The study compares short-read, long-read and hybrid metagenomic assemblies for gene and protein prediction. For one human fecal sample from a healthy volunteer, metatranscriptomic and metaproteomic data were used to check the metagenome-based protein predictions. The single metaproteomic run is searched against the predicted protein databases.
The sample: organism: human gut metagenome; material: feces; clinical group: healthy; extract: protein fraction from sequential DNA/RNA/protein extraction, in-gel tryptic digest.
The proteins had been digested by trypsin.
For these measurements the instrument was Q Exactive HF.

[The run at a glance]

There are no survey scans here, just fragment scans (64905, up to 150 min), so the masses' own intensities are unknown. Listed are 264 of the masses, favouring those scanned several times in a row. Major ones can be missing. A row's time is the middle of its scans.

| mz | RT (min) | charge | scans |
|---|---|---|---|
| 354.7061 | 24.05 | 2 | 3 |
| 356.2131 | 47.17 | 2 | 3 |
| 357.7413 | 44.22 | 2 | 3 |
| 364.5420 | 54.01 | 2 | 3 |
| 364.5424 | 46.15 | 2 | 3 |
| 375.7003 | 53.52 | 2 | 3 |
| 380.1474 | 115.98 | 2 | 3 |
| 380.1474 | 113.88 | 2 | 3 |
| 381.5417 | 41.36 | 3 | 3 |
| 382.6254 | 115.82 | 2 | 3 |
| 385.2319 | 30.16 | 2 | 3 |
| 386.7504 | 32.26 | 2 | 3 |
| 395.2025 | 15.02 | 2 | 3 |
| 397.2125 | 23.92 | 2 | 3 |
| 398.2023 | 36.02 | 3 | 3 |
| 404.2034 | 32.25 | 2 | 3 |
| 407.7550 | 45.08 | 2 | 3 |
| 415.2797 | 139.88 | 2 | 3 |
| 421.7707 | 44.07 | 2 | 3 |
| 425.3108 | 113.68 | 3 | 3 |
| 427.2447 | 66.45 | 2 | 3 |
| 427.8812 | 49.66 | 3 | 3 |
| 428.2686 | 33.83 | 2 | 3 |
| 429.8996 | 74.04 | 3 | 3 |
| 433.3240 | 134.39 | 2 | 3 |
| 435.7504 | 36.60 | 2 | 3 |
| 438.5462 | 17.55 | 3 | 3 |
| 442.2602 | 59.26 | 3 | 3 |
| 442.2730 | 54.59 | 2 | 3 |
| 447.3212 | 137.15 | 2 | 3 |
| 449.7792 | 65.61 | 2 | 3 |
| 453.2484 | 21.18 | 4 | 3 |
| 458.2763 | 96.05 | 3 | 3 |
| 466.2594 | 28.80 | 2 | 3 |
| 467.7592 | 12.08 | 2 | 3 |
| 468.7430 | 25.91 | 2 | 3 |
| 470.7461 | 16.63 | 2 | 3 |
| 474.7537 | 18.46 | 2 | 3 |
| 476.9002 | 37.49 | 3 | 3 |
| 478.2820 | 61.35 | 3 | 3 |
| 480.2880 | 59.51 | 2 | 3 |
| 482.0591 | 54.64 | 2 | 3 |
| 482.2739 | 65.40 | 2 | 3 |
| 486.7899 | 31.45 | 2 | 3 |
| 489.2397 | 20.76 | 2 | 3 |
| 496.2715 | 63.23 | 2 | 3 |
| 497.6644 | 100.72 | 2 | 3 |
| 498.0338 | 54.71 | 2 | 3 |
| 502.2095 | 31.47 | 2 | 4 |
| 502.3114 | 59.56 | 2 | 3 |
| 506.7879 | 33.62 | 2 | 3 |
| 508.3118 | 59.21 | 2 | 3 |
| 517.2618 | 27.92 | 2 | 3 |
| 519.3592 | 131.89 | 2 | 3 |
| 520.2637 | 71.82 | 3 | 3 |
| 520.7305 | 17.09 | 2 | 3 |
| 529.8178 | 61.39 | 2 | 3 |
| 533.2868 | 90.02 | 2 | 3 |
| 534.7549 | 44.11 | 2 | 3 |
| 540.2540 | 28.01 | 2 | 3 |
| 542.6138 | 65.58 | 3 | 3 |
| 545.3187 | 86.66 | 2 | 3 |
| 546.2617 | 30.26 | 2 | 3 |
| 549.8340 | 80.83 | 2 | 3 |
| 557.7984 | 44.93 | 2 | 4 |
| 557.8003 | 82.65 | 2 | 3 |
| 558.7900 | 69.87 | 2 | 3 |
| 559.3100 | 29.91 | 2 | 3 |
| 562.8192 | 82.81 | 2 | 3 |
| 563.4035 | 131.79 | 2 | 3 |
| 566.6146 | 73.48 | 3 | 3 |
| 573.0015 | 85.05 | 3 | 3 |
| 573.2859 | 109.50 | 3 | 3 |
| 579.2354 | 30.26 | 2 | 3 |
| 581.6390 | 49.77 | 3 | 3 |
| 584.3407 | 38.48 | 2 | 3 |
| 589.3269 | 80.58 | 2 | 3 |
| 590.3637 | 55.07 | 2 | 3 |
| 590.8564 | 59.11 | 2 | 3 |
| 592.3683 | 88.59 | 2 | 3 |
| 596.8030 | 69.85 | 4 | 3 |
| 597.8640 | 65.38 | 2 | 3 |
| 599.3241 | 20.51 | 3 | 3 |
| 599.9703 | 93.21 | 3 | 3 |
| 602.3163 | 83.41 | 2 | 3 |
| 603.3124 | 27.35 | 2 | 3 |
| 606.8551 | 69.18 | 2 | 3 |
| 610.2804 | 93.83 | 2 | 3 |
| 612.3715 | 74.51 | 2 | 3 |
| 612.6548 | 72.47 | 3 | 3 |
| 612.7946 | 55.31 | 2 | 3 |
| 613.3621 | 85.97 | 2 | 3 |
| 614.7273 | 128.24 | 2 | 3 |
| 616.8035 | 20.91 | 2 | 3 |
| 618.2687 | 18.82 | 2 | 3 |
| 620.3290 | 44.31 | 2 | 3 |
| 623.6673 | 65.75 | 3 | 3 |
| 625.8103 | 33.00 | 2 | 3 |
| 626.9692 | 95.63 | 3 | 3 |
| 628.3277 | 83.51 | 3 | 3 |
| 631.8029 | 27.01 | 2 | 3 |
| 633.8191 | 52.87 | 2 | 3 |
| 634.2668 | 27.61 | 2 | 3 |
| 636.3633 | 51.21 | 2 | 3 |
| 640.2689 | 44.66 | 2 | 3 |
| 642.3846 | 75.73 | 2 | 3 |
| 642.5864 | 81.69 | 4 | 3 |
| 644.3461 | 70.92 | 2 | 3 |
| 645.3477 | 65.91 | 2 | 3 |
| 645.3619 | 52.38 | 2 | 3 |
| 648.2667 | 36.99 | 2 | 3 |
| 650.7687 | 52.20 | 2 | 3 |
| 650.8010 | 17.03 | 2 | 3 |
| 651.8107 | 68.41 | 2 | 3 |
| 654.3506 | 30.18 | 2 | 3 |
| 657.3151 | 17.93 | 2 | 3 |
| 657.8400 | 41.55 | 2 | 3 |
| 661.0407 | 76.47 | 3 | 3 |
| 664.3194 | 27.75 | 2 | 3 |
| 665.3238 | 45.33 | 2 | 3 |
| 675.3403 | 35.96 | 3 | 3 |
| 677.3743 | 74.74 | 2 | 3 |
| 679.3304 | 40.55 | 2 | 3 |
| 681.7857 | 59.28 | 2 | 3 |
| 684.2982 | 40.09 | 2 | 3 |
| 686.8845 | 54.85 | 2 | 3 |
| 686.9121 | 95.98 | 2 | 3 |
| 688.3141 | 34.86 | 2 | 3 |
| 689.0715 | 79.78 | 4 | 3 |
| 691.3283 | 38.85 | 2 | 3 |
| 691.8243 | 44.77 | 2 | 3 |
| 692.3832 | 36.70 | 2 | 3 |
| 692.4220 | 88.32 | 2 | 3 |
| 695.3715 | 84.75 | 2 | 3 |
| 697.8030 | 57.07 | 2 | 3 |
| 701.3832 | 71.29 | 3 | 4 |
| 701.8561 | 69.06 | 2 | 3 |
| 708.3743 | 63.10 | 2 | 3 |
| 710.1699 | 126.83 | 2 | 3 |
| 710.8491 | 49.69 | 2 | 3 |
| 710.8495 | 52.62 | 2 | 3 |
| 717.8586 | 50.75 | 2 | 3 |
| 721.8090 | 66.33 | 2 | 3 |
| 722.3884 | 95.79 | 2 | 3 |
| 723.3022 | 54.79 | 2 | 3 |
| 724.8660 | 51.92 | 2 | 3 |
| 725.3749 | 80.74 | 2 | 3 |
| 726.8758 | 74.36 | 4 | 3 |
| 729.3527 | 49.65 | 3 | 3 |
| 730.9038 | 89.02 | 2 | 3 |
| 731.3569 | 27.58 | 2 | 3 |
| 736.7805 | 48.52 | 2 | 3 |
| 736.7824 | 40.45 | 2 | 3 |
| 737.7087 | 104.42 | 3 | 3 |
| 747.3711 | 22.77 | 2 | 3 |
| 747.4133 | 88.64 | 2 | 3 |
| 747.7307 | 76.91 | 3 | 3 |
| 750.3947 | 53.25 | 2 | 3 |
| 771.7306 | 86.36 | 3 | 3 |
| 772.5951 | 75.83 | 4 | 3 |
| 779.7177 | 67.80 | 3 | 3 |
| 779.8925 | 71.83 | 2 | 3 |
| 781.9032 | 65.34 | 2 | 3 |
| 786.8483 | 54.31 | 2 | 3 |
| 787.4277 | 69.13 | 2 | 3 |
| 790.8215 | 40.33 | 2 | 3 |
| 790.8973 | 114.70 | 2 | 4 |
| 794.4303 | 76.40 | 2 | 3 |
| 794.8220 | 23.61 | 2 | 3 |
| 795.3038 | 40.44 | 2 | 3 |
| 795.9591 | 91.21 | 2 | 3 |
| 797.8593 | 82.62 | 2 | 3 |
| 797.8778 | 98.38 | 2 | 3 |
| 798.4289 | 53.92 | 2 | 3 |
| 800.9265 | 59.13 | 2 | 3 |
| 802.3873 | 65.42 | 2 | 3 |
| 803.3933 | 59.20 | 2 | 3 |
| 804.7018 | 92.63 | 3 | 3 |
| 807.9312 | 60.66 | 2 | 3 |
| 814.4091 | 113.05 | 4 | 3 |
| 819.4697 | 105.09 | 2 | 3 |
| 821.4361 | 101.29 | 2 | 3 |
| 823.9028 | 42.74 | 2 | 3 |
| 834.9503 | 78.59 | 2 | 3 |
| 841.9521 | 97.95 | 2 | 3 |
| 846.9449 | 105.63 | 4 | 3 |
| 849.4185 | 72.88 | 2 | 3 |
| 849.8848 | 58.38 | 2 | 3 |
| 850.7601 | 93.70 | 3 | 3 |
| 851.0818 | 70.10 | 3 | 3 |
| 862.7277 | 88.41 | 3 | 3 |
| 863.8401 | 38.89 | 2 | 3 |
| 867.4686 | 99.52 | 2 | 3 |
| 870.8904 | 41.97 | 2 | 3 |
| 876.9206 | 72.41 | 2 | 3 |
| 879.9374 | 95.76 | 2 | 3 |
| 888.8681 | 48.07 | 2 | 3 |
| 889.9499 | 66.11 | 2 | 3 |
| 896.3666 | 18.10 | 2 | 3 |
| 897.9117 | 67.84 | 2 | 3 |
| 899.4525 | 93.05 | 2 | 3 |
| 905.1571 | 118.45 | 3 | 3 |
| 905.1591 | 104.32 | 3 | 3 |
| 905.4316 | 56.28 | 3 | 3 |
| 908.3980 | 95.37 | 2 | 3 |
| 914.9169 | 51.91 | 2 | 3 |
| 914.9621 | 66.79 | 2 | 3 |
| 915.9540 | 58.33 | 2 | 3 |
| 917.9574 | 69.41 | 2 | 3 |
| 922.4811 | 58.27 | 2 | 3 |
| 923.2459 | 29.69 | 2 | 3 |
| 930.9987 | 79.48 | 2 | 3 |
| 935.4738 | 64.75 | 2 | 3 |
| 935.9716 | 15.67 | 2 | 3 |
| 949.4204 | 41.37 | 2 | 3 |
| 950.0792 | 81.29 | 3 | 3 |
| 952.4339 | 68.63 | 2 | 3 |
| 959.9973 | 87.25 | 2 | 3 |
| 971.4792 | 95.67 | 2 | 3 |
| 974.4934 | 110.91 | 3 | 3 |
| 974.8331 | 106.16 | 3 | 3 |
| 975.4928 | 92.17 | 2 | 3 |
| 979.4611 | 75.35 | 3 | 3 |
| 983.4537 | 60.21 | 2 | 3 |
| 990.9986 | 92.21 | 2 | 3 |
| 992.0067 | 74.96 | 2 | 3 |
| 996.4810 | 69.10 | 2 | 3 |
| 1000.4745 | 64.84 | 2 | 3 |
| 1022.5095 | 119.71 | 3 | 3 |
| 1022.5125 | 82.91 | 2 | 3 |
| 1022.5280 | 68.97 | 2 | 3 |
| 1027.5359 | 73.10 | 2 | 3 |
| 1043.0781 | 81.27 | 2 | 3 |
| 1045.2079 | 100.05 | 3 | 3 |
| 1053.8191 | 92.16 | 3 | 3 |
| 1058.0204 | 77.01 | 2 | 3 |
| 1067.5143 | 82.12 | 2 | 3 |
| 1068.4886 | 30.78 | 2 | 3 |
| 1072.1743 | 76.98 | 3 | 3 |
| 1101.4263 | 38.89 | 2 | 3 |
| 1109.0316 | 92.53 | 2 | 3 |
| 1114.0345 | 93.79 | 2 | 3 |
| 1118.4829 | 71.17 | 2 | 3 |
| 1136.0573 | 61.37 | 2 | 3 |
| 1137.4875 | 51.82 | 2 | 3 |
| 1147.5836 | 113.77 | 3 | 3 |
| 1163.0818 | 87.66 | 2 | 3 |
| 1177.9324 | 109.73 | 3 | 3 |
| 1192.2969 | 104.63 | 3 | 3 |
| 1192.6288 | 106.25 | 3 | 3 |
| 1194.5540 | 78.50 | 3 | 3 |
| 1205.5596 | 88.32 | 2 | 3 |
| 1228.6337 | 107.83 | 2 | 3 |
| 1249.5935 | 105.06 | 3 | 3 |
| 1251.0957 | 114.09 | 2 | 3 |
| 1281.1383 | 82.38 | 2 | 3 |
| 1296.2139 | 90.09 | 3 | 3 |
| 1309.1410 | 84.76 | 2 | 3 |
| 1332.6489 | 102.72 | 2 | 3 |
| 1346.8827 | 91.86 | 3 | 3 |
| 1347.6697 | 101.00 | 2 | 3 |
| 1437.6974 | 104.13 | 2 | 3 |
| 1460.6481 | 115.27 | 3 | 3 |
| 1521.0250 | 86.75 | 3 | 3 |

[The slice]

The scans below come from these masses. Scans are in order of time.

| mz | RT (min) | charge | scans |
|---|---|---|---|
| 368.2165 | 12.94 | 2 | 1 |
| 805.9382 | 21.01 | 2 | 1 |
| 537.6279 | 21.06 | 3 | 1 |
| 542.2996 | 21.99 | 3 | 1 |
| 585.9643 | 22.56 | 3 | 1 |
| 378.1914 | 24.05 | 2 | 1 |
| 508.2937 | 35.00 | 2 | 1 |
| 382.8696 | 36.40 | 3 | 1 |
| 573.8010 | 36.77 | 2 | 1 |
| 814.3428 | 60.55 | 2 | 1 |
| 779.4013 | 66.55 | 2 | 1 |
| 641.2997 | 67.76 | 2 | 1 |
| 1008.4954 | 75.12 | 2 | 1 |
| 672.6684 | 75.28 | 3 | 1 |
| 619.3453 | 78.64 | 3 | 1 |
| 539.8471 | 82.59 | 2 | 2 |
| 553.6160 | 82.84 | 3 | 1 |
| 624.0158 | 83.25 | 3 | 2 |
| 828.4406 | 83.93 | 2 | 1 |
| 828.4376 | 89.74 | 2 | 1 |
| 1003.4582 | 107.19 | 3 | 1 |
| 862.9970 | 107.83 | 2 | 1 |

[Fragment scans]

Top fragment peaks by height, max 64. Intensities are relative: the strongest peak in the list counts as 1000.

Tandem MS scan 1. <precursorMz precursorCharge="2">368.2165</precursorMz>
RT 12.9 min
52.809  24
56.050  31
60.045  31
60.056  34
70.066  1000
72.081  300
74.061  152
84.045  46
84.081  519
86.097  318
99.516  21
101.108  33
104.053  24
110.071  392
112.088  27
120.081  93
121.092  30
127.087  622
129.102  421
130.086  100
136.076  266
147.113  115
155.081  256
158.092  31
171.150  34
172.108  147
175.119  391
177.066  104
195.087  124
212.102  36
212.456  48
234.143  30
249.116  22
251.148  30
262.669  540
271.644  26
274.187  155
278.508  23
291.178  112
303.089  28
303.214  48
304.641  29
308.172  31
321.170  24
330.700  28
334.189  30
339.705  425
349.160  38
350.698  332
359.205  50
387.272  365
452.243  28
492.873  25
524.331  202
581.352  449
Matched peaks: 175.119 -> y1 +R; 274.187 -> y2 +V; 387.272 -> y3 +I; 524.331 -> y4 +H; 262.669 -> y4^2; 581.352 -> y5 +G; 291.178 -> y5^2; 339.705 -> y6^2 +P; 155.081 -> b2 +GP; 212.102 -> b3 +G; 349.160 -> b4 +H; 158.092 -> y1-17; 127.087 -> a2; 195.087 -> int(GH); 251.148 -> int(HI); 308.172 -> int(GHI); 70.066 -> immonium P; 72.081 -> immonium V; 86.097 -> immonium L/I; 110.071 -> immonium H; 112.088 -> immonium R-17
Proposed peptide: GPGHIVR, very high

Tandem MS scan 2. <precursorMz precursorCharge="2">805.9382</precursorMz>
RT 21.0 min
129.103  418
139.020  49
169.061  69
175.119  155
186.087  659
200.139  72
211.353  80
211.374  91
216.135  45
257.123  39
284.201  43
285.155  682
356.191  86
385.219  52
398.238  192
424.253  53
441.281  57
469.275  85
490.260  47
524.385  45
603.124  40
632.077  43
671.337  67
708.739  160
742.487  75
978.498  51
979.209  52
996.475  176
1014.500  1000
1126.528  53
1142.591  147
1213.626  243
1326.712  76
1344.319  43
Matched peaks: 385.219 -> y3 +HTK; 1014.500 -> y9; 1142.591 -> y10 +K; 1213.626 -> y11 +A; 1326.712 -> y12 +L; 186.087 -> b2 +GQ; 285.155 -> b3 +V; 398.238 -> b4 +L; 469.275 -> b5 +A; 129.103 -> y1-18; 996.475 -> y9-18; 169.061 -> b2-17; 441.281 -> a5; 200.139 -> int(AK)
Proposed peptide: GQVLAKPGTLTC(+57.02)HTK, high

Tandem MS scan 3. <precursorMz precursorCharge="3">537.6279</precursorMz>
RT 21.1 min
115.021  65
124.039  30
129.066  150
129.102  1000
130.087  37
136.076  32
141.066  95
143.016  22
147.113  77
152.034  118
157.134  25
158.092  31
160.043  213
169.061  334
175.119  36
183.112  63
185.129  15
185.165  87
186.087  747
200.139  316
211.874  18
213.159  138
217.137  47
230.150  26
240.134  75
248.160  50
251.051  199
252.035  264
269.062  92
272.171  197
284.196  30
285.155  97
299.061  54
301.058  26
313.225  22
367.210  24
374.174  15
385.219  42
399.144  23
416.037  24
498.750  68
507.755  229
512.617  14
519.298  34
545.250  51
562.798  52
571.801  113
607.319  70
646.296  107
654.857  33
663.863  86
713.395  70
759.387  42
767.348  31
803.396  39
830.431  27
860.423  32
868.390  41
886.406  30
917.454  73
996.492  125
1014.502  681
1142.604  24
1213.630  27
The same neutral mass as scan 2, at another charge and at about the same time. The peaks in common include scan 2's b2, b3, y3, y9, y10 and y11.
Matched peaks: 147.113 -> y1 +K; 248.160 -> y2 +T; 385.219 -> y3 +H; 545.250 -> y4 +C(+57.02); 646.296 -> y5 +T; 759.387 -> y6 +L; 860.423 -> y7 +T; 917.454 -> y8 +G; 1014.502 -> y9 +P; 507.755 -> y9^2; 1142.604 -> y10 +K; 571.801 -> y10^2; 1213.630 -> y11 +A; 607.319 -> y11^2; 663.863 -> y12^2 +L; 713.395 -> y13^2 +V; 186.087 -> b2 +GQ; 285.155 -> b3 +V; 129.102 -> y1-18; 130.087 -> y1-17; 230.150 -> y2-18; 367.210 -> y3-18; 996.492 -> y9-18; 498.750 -> y9-18^2; 562.798 -> y10-18^2; 654.857 -> y12-18^2; 169.061 -> b2-17; 158.092 -> a2; 157.134 -> int(LA-28); 185.129 -> int(LA); 185.165 -> int(VL-28); 200.139 -> int(AK); 213.159 -> int(VL); 284.196 -> int(VLA); 313.225 -> int(LAK); 399.144 -> int(TC(+57.02)H)
Proposed peptide: GQVLAKPGTLTC(+57.02)HTK, very high

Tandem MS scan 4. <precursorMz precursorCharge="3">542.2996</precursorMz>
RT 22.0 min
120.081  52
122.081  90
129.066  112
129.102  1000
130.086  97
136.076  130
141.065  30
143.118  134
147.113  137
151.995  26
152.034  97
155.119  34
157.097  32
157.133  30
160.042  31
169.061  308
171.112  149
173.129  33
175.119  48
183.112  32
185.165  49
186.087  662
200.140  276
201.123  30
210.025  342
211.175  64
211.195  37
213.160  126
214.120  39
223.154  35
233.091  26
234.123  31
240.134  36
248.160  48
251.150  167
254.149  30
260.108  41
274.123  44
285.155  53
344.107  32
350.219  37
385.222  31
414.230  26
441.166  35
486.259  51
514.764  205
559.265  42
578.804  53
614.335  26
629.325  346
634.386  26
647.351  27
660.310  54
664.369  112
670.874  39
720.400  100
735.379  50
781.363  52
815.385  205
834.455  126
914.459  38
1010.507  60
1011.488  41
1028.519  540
Against scan 3, the neutral mass is about 14.02 Da heavier. The peaks in common include that scan's b2, b3, y1, y2 and y3. Moved by the same mass, divided by the ion's charge: that scan's y4 to 559.265, y5 to 660.310, y9 to 1028.519, y9^2 to 514.764, y10^2 to 578.804.
Matched peaks: 147.113 -> y1 +K; 248.160 -> y2 +T; 385.222 -> y3 +H; 559.265 -> y4 +C(+71.04); 660.310 -> y5 +T; 1028.519 -> y9; 514.764 -> y9^2; 578.804 -> y10^2 +K; 614.335 -> y11^2 +A; 670.874 -> y12^2 +L; 720.400 -> y13^2 +V; 186.087 -> b2 +GQ; 285.155 -> b3 +V; 129.102 -> y1-18; 130.086 -> y1-17; 1010.507 -> y9-18; 1011.488 -> y9-17; 169.061 -> b2-17
Proposed peptide: GQVLAKPGTLTC(+71.04)HTK, high

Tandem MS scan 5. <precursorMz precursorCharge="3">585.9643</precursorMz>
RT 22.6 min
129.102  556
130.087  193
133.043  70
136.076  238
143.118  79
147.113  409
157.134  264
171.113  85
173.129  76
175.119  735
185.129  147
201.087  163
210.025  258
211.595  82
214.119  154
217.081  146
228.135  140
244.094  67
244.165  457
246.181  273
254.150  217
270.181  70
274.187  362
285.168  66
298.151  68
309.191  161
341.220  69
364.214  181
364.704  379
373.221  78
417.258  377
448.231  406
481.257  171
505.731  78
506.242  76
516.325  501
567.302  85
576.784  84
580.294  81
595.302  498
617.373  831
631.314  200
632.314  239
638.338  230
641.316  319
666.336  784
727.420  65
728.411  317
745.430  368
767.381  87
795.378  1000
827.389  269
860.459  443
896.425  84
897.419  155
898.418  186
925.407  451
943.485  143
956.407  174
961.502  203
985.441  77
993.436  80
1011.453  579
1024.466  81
Matched peaks: 175.119 -> y1 +R; 417.258 -> y3 +NK; 516.325 -> y4 +V; 617.373 -> y5 +T; 309.191 -> y5^2; 745.430 -> y6 +Q; 373.221 -> y6^2; 860.459 -> y7 +D; 961.502 -> y8 +T; 481.257 -> y8^2; 285.168 -> b2 +RQ; 448.231 -> b3 +Y; 595.302 -> b4 +F; 298.151 -> b4^2; 666.336 -> b5 +A; 795.378 -> b6 +E; 896.425 -> b7 +T; 1011.453 -> b8 +D; 727.420 -> y6-18; 728.411 -> y6-17; 364.214 -> y6-18^2; 364.704 -> y6-17^2; 993.436 -> b8-18; 567.302 -> a4; 638.338 -> a5; 767.381 -> a6; 580.294 -> parent-17^3; 201.087 -> int(AE); 214.119 -> int(VN); 217.081 -> int(TD); 244.094 -> int(DQ); 136.076 -> immonium Y
Proposed peptide: RQYFAETDQTVNKR, very high

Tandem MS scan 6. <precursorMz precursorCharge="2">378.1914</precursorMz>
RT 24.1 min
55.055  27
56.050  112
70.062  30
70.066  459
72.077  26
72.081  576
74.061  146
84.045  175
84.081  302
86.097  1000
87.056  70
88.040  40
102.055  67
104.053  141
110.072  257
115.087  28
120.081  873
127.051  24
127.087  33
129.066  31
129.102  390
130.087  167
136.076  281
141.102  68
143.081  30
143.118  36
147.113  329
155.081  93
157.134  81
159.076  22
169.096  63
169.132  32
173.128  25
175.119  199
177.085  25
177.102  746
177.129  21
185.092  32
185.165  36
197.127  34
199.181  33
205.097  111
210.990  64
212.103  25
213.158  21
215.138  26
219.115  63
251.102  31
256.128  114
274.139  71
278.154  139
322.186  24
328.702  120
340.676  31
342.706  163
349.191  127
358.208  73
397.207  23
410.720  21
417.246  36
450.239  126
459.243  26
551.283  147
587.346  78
Matched peaks: 147.113 -> y1 +K; 278.154 -> y2 +M; 349.191 -> y3 +A; 450.239 -> y4 +T; 551.283 -> y5 +T; 205.097 -> b2 +GF; 129.102 -> y1-18; 130.087 -> y1-17; 340.676 -> y6-18^2; 177.102 -> a2; 256.128 -> int(TTA-18); 274.139 -> int(TTA); 74.061 -> immonium T; 84.081 -> immonium K-17; 104.053 -> immonium M; 120.081 -> immonium F
Proposed peptide: GFTTAMK, moderate

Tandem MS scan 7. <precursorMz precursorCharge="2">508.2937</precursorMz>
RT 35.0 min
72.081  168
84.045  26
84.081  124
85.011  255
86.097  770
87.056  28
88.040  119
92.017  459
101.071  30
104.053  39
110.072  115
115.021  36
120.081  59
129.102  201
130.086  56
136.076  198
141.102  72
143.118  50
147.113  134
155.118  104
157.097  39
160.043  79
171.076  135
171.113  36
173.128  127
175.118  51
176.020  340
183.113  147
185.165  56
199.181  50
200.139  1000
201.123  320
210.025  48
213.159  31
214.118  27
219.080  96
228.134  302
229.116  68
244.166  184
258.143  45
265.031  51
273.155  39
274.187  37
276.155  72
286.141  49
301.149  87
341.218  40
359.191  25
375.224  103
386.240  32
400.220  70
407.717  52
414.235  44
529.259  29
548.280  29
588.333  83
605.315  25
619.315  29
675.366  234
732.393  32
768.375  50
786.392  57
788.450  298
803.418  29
Matched peaks: 147.113 -> y1 +K; 276.155 -> y2 +E; 375.224 -> y3 +V; 588.333 -> y6 +GGV; 675.366 -> y7 +S; 788.450 -> y8 +I; 228.134 -> b2 +NI; 341.218 -> b3 +I; 129.102 -> y1-18; 130.086 -> y1-17; 258.143 -> y2-18; 87.056 -> a1; 200.139 -> a2; 157.097 -> int(GV); 173.128 -> int(IS-28); 183.113 -> int(IS-18); 201.123 -> int(IS); 214.118 -> int(GGV); 229.116 -> int(VE); 301.149 -> int(SGGV); 72.081 -> immonium V; 84.045 -> immonium E-18; 84.081 -> immonium K-17; 86.097 -> immonium L/I
Proposed peptide: NIISGGVVEK, very high

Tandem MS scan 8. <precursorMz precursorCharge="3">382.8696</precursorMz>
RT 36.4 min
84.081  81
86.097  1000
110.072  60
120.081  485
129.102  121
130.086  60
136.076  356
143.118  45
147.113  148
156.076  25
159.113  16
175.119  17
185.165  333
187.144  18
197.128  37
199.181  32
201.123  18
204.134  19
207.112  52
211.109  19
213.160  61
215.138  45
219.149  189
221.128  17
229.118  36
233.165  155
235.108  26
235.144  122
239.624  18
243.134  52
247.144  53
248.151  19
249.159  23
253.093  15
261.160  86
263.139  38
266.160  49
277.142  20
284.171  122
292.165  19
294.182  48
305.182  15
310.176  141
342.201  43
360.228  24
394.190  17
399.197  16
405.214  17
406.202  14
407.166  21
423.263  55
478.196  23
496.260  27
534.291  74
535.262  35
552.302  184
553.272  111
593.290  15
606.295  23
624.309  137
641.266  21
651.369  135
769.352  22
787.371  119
Matched peaks: 147.113 -> y1 +K; 284.171 -> y2 +H; 399.197 -> y3 +D; 553.272 -> y5 +GP; 277.142 -> y5^2; 624.309 -> y6 +A; 787.371 -> y7 +Y; 394.190 -> y7^2; 261.160 -> b2 +LF; 360.228 -> b3 +V; 129.102 -> y1-18; 130.086 -> y1-17; 266.160 -> y2-18; 239.624 -> y4-18^2; 535.262 -> y5-18; 606.295 -> y6-18; 233.165 -> a2; 207.112 -> int(YA-28); 219.149 -> int(FV-28); 235.108 -> int(YA); 235.144 -> int(VY-28); 247.144 -> int(FV); 253.093 -> int(DH); 263.139 -> int(VY); 407.166 -> int(GPDH); 84.081 -> immonium K-17; 86.097 -> immonium L/I; 110.072 -> immonium H; 120.081 -> immonium F; 136.076 -> immonium Y
Proposed peptide: LFVYAGPDHK, very high

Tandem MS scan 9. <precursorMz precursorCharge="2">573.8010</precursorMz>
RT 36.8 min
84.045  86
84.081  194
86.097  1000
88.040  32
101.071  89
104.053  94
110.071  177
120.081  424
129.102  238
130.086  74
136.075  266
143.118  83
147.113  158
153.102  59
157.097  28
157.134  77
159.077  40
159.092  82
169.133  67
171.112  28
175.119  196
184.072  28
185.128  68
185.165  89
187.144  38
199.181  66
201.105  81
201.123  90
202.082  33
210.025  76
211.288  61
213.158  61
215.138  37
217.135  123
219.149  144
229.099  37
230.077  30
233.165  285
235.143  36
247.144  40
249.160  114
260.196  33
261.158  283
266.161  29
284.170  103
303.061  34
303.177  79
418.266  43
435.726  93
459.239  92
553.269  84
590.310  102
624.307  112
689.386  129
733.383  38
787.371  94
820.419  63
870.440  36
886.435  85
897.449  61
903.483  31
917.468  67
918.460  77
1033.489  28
Same neutral mass as scan 8, at another charge and at about the same time. The peaks in common include scan 8's b2, y1, y2, y5, y6 and y7.
Matched peaks: 147.113 -> y1 +K; 284.170 -> y2 +H; 553.269 -> y5 +GPD; 624.307 -> y6 +A; 787.371 -> y7 +Y; 886.435 -> y8 +V; 261.158 -> b2 +LF; 129.102 -> y1-18; 130.086 -> y1-17; 266.161 -> y2-18; 233.165 -> a2; 219.149 -> int(FV-28); 247.144 -> int(FV); 84.081 -> immonium K-17; 86.097 -> immonium L/I; 88.040 -> immonium D; 110.071 -> immonium H; 120.081 -> immonium F; 136.075 -> immonium Y
Proposed peptide: LFVYAGPDHK, very high

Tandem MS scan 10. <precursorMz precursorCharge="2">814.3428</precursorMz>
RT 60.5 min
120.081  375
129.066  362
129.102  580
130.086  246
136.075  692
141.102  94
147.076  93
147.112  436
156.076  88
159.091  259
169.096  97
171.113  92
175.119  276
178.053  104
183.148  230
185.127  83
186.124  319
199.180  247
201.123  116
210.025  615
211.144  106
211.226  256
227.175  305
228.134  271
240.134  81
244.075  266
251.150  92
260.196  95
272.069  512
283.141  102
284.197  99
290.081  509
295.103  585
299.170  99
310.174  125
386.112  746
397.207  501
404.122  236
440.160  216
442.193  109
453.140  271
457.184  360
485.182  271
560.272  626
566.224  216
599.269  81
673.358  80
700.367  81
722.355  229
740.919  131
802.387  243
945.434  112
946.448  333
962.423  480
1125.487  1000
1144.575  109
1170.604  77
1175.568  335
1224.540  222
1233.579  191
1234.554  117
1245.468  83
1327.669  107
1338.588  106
Matched peaks: 147.112 -> y1 +K; 310.174 -> y2 +Y; 397.207 -> y3 +S; 560.272 -> y4 +Y; 673.358 -> y5 +I; 802.387 -> y6 +E; 962.423 -> y7 +C(+57.02); 1125.487 -> y8 +Y; 1224.540 -> y9 +V; 1338.588 -> y10 +N; 290.081 -> b2 +EC(+57.02); 404.122 -> b3 +N; 129.102 -> y1-18; 130.086 -> y1-17; 272.069 -> b2-18; 386.112 -> b3-18; 485.182 -> b4-18; 453.140 -> int(YC(+57.02)E); 566.224 -> int(YC(+57.02)EI); 136.075 -> immonium Y
Proposed peptide: EC(+57.02)NVYC(+57.02)EIYSYK, very high

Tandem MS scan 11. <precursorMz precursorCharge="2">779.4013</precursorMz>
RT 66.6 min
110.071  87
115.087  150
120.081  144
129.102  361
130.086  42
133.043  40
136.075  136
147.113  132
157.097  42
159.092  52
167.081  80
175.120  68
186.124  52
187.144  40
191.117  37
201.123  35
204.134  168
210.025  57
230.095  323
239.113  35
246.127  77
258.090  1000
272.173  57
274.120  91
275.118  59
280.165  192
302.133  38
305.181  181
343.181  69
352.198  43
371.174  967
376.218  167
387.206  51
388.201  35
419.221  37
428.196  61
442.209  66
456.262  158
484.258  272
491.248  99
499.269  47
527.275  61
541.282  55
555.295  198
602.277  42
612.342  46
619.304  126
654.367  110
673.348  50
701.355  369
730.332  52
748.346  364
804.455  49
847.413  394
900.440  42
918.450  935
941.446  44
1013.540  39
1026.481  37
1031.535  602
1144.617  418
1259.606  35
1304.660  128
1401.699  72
Matched peaks: 147.113 -> y1 +K; 204.134 -> y2 +G; 305.181 -> y3 +T; 376.218 -> y4 +A; 491.248 -> y5 +D; 619.304 -> y6 +Q; 748.346 -> y7 +E; 847.413 -> y8 +V; 918.450 -> y9 +A; 1304.660 -> y12 +C(+71.04)LV; 1401.699 -> y13 +P; 701.355 -> y13^2; 157.097 -> b2 +GV; 428.196 -> b4 +PC(+71.04); 541.282 -> b5 +L; 130.086 -> y1-17; 186.124 -> y2-18; 602.277 -> y6-17; 730.332 -> y7-18; 900.440 -> y9-18; 129.102 -> a2; 371.174 -> int(VPC(+71.04)); 387.206 -> int(C(+71.04)LV); 484.258 -> int(VPC(+71.04)L); 555.295 -> int(PC(+71.04)LVA); 654.367 -> int(PC(+71.04)LVAV)
Proposed peptide: GVPC(+71.04)LVAVEQDATGK, high

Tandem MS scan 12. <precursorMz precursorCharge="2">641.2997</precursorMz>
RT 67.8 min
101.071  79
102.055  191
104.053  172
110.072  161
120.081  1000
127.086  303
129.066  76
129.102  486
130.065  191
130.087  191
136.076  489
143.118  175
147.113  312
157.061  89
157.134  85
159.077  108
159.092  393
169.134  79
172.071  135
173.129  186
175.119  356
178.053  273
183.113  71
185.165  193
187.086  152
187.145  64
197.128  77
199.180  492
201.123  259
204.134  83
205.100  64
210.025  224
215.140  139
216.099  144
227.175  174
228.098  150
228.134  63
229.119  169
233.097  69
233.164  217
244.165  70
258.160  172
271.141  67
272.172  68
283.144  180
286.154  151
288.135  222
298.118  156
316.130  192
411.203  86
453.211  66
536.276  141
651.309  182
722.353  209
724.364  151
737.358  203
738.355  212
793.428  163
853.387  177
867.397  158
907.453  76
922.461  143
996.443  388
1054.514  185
Matched peaks: 175.119 -> y1 +R; 453.211 -> y3 +YD; 738.355 -> y5 +WV; 867.397 -> y6 +E; 996.443 -> y7 +E; 286.154 -> b2 +VW; 258.160 -> a2; 102.055 -> immonium E; 136.076 -> immonium Y; 159.092 -> immonium W
Proposed peptide: VWEEWVYDR, very high

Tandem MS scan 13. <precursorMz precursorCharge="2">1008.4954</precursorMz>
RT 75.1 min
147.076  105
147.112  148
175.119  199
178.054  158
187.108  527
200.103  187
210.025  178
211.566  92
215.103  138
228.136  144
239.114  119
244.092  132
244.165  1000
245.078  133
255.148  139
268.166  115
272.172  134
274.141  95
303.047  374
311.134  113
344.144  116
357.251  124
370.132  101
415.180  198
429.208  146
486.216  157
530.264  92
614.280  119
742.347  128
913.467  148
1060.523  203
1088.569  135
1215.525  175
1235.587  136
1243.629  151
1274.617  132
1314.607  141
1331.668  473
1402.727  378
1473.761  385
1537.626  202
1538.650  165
Matched peaks: 147.112 -> y1 +K; 244.165 -> y2 +P; 357.251 -> y3 +I; 1331.668 -> y13; 1402.727 -> y14 +A; 1473.761 -> y15 +A; 215.103 -> b2 +VD; 344.144 -> b3 +E; 415.180 -> b4 +A; 614.280 -> b6 +QA; 742.347 -> b8 +AG; 187.108 -> a2; 200.103 -> int(AQ); 244.092 -> int(GAD); 245.078 -> int(DE)
Proposed peptide: VDEAQAAGADFVGGEELIPK, very high

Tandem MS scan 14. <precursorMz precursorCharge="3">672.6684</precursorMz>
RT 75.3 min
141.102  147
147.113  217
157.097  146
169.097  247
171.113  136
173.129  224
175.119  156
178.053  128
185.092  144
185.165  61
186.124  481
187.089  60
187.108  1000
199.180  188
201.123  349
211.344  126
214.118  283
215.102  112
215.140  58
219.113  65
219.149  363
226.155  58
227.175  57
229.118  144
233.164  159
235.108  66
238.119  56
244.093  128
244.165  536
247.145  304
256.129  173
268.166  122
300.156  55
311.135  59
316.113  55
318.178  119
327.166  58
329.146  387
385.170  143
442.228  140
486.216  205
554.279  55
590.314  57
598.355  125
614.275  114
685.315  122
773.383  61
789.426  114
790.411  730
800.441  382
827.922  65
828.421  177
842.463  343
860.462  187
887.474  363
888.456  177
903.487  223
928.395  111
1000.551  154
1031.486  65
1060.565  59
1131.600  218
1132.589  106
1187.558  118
The same neutral mass as scan 13, in a different charge state and at about the same time. The peaks in common include that scan's b2, b6, y1 and y2.
Matched peaks: 147.113 -> y1 +K; 244.165 -> y2 +P; 842.463 -> y8; 215.102 -> b2 +VD; 614.275 -> b6; 685.315 -> b7 +A; 928.395 -> b10 +GAD; 226.155 -> y2-18; 827.922 -> y17-18^2; 828.421 -> y17-17^2; 187.108 -> a2; 214.118 -> int(VGG); 244.093 -> int(GAD); 311.135 -> int(EAQ-18); 316.113 -> int(DEA); 329.146 -> int(EAQ)
Proposed peptide: VDEAQAAGADFVGGEELIPK, high

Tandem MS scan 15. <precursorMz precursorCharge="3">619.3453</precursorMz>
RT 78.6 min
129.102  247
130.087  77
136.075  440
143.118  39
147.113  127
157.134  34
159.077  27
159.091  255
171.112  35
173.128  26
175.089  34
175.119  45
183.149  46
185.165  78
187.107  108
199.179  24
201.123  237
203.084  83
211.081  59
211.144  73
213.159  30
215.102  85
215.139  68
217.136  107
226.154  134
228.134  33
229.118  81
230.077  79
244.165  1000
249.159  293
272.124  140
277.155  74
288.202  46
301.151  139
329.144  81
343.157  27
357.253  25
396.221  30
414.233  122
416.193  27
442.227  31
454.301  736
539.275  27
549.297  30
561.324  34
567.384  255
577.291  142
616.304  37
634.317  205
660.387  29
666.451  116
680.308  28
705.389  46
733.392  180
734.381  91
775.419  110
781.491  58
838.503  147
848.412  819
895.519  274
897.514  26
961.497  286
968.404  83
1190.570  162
Matched peaks: 147.113 -> y1 +K; 244.165 -> y2 +P; 357.253 -> y3 +L; 454.301 -> y4 +P; 567.384 -> y5 +I; 666.451 -> y6 +V; 781.491 -> y7 +D; 838.503 -> y8 +G; 895.519 -> y9 +G; 301.151 -> b3 +KGD; 414.233 -> b4 +L; 577.291 -> b5 +Y; 634.317 -> b6 +G; 733.392 -> b7 +V; 848.412 -> b8 +D; 961.497 -> b9 +L; 1190.570 -> b12 +GGD; 129.102 -> y1-18; 130.087 -> y1-17; 226.154 -> y2-18; 396.221 -> b4-18; 616.304 -> b6-18; 416.193 -> b8-17^2; 705.389 -> a7; 143.118 -> int(LG-28); 171.112 -> int(LG); 183.149 -> int(IP-28); 185.165 -> int(VI-28); 187.107 -> int(VD-28); 201.123 -> int(DL-28); 211.144 -> int(IP); 213.159 -> int(VI); 215.102 -> int(VD); 228.134 -> int(LGG); 229.118 -> int(DL); 230.077 -> int(GGD); 249.159 -> int(LY-28); 272.124 -> int(GVD); 277.155 -> int(LY); 329.144 -> int(GGDV); 343.157 -> int(DLGG); 136.075 -> immonium Y
Proposed peptide: KGDLYGVDLGGDVIPLPK, very high

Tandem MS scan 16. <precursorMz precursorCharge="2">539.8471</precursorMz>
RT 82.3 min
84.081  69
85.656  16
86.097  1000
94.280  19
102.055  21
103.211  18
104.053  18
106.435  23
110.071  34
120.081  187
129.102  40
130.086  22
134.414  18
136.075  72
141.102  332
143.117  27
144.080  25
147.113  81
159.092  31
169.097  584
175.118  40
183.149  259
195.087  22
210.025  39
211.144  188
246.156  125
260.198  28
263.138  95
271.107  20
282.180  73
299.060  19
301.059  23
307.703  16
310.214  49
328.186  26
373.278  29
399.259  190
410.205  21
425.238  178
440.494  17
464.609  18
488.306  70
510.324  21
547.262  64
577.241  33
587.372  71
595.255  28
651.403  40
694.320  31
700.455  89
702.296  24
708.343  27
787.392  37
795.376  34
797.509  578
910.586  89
Matched peaks: 147.113 -> y1 +K; 260.198 -> y2 +L; 373.278 -> y3 +I; 488.306 -> y4 +D; 587.372 -> y5 +V; 700.455 -> y6 +L; 797.509 -> y7 +P; 399.259 -> y7^2; 910.586 -> y8 +L; 169.097 -> b2 +AP; 282.180 -> b3 +L; 129.102 -> y1-18; 130.086 -> y1-17; 141.102 -> a2; 183.149 -> int(PL-28); 211.144 -> int(PL); 328.186 -> int(LVD); 425.238 -> int(PLVD); 651.403 -> int(PLVDIL); 84.081 -> immonium K-17; 86.097 -> immonium L/I
Proposed peptide: APLPLVDILK, very high

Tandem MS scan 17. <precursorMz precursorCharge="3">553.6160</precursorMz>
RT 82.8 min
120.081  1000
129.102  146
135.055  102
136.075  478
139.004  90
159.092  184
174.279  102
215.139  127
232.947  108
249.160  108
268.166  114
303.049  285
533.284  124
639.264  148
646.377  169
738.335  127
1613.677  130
Matched peaks: 533.284 -> y5; 646.377 -> y6 +L; 639.264 -> b6; 738.335 -> b7 +V; 120.081 -> immonium F
Proposed peptide: GHVEDTVFQLMGGLR, high

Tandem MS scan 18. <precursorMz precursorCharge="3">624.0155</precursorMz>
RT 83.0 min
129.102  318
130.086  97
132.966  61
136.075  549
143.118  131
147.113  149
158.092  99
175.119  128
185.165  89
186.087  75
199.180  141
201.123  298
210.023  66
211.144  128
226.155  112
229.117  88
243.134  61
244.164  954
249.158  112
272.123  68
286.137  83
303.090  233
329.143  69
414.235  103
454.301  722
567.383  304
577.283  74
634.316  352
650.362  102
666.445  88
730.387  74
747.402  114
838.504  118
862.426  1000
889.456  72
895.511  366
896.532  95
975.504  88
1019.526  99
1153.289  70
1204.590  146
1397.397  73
Matched peaks: no assignments
Proposed peptide: unassigned

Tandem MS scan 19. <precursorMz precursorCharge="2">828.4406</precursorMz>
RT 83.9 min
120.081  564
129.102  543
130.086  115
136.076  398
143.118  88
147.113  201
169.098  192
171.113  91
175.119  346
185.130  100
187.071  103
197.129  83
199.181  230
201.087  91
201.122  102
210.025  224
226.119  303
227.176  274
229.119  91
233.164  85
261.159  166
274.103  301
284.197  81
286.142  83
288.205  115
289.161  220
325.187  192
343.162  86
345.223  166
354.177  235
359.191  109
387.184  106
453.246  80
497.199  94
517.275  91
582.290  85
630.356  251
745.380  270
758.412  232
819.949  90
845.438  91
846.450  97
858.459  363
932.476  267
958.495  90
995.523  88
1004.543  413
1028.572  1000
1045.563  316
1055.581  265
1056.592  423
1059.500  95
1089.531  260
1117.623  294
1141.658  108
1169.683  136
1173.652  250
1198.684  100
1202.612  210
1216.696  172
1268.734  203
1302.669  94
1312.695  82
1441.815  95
Matched peaks: 175.119 -> y1 +R; 289.161 -> y2 +N; 517.275 -> y4 +VE; 630.356 -> y5 +I; 745.380 -> y6 +D; 858.459 -> y7 +L; 1028.572 -> y9 +GL; 1141.658 -> y10 +I; 1198.684 -> y11 +G; 343.162 -> b4; 497.199 -> b6-17; 129.102 -> a2; 284.197 -> int(IGL)
Proposed peptide: VGGENGIGLLDIVENR selected as M+1, moderate; VGGEN(+0.98)GIGLLDIVENR, very low
The 1 Da shift has two readings: isotope or deamidation.

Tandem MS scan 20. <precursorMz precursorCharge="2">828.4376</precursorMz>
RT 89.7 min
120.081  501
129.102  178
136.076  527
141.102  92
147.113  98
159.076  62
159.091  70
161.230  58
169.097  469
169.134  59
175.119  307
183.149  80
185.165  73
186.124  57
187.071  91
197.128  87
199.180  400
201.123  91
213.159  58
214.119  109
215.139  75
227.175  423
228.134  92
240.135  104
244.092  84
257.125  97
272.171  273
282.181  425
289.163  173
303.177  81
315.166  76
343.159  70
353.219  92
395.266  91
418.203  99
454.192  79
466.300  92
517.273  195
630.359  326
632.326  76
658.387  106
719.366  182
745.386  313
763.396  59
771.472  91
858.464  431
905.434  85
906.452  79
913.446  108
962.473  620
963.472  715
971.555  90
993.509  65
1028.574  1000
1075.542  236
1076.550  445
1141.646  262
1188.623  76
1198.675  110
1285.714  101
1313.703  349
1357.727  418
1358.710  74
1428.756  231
Matched peaks: 175.119 -> y1 +R; 289.163 -> y2 +N; 418.203 -> y3 +E; 517.273 -> y4 +V; 630.359 -> y5 +I; 745.386 -> y6 +D; 858.464 -> y7 +L; 971.555 -> y8 +L; 1028.574 -> y9 +G; 1141.646 -> y10 +I; 1198.675 -> y11 +G; 1313.703 -> y12 +N(+0.98); 214.119 -> b3 +VGG; 343.159 -> b4 +E; 129.102 -> a2; 186.124 -> a3; 315.166 -> a4; 228.134 -> int(GIG); 244.092 -> int(GGE)
Proposed peptide: VGGEN(+0.98)GIGLLDIVENR, high

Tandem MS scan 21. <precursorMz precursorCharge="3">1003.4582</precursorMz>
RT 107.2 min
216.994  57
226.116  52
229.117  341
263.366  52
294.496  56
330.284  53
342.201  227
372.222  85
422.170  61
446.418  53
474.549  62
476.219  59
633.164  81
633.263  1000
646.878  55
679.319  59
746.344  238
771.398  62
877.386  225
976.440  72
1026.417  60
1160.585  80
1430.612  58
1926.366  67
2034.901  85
Matched peaks: 422.170 -> y3 +C(+57.02)DK; 633.263 -> y5 +PN; 746.344 -> y6 +I; 877.386 -> y7 +M; 976.440 -> y8 +V; 1160.585 -> y10 +AL; 229.117 -> b2 +DL; 342.201 -> b3 +I
Proposed peptide: DLIADSTEAMAMAHQFDALVMIPNC(+57.02)DK selected as M+1, moderate; DLIADSTEAMAMAHQ(+0.98)FDALVMIPNC(+57.02)DK, very low
The 1 Da shift has two readings: isotope or deamidation.

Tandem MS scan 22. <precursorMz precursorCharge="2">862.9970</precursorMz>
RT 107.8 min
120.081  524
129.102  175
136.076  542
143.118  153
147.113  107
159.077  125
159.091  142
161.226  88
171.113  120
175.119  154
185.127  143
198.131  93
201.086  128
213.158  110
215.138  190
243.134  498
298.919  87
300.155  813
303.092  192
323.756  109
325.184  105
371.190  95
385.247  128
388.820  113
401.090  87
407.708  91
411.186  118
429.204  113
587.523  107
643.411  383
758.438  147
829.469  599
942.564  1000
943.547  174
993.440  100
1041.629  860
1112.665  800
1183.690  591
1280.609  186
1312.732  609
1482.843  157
Matched peaks: 175.119 -> y1 +R; 643.411 -> y5; 758.438 -> y6 +D; 829.469 -> y7 +A; 942.564 -> y8 +L; 1041.629 -> y9 +V; 1112.665 -> y10 +A; 1183.690 -> y11 +A; 1312.732 -> y12 +E; 1482.843 -> y14 +GL; 243.134 -> b2 +IE; 300.155 -> b3 +G; 215.138 -> a2; 143.118 -> int(GL-28); 171.113 -> int(GL); 185.127 -> int(LA); 201.086 -> int(EA); 213.158 -> int(VL); 371.190 -> int(GLEA)
Proposed peptide: IEGLEAAVLADLELIR, very high

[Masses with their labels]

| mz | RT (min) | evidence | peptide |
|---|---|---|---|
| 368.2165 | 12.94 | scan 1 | GPGHIVR |
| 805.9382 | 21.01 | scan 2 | GQVLAKPGTLTC(+57.02)HTK |
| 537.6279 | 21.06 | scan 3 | GQVLAKPGTLTC(+57.02)HTK |
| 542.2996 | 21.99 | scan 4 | GQVLAKPGTLTC(+71.04)HTK |
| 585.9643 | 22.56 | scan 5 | RQYFAETDQTVNKR |
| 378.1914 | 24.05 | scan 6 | GFTTAMK (uncertain) |
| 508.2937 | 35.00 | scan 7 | NIISGGVVEK |
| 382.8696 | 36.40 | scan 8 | LFVYAGPDHK |
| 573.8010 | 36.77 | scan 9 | LFVYAGPDHK |
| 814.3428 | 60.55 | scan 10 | EC(+57.02)NVYC(+57.02)EIYSYK |
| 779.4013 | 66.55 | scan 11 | GVPC(+71.04)LVAVEQDATGK |
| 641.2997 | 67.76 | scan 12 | VWEEWVYDR |
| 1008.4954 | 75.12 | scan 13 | VDEAQAAGADFVGGEELIPK |
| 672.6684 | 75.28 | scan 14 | VDEAQAAGADFVGGEELIPK |
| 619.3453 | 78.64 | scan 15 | KGDLYGVDLGGDVIPLPK |
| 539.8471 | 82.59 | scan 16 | APLPLVDILK |
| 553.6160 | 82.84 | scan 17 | GHVEDTVFQLMGGLR |
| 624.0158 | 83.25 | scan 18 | unknown |
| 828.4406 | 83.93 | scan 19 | VGGENGIGLLDIVENR selected as M+1 (uncertain) |
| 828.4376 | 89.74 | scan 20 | VGGEN(+0.98)GIGLLDIVENR |
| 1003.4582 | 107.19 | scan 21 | DLIADSTEAMAMAHQFDALVMIPNC(+57.02)DK selected as M+1 (uncertain) |
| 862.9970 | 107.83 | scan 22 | IEGLEAAVLADLELIR |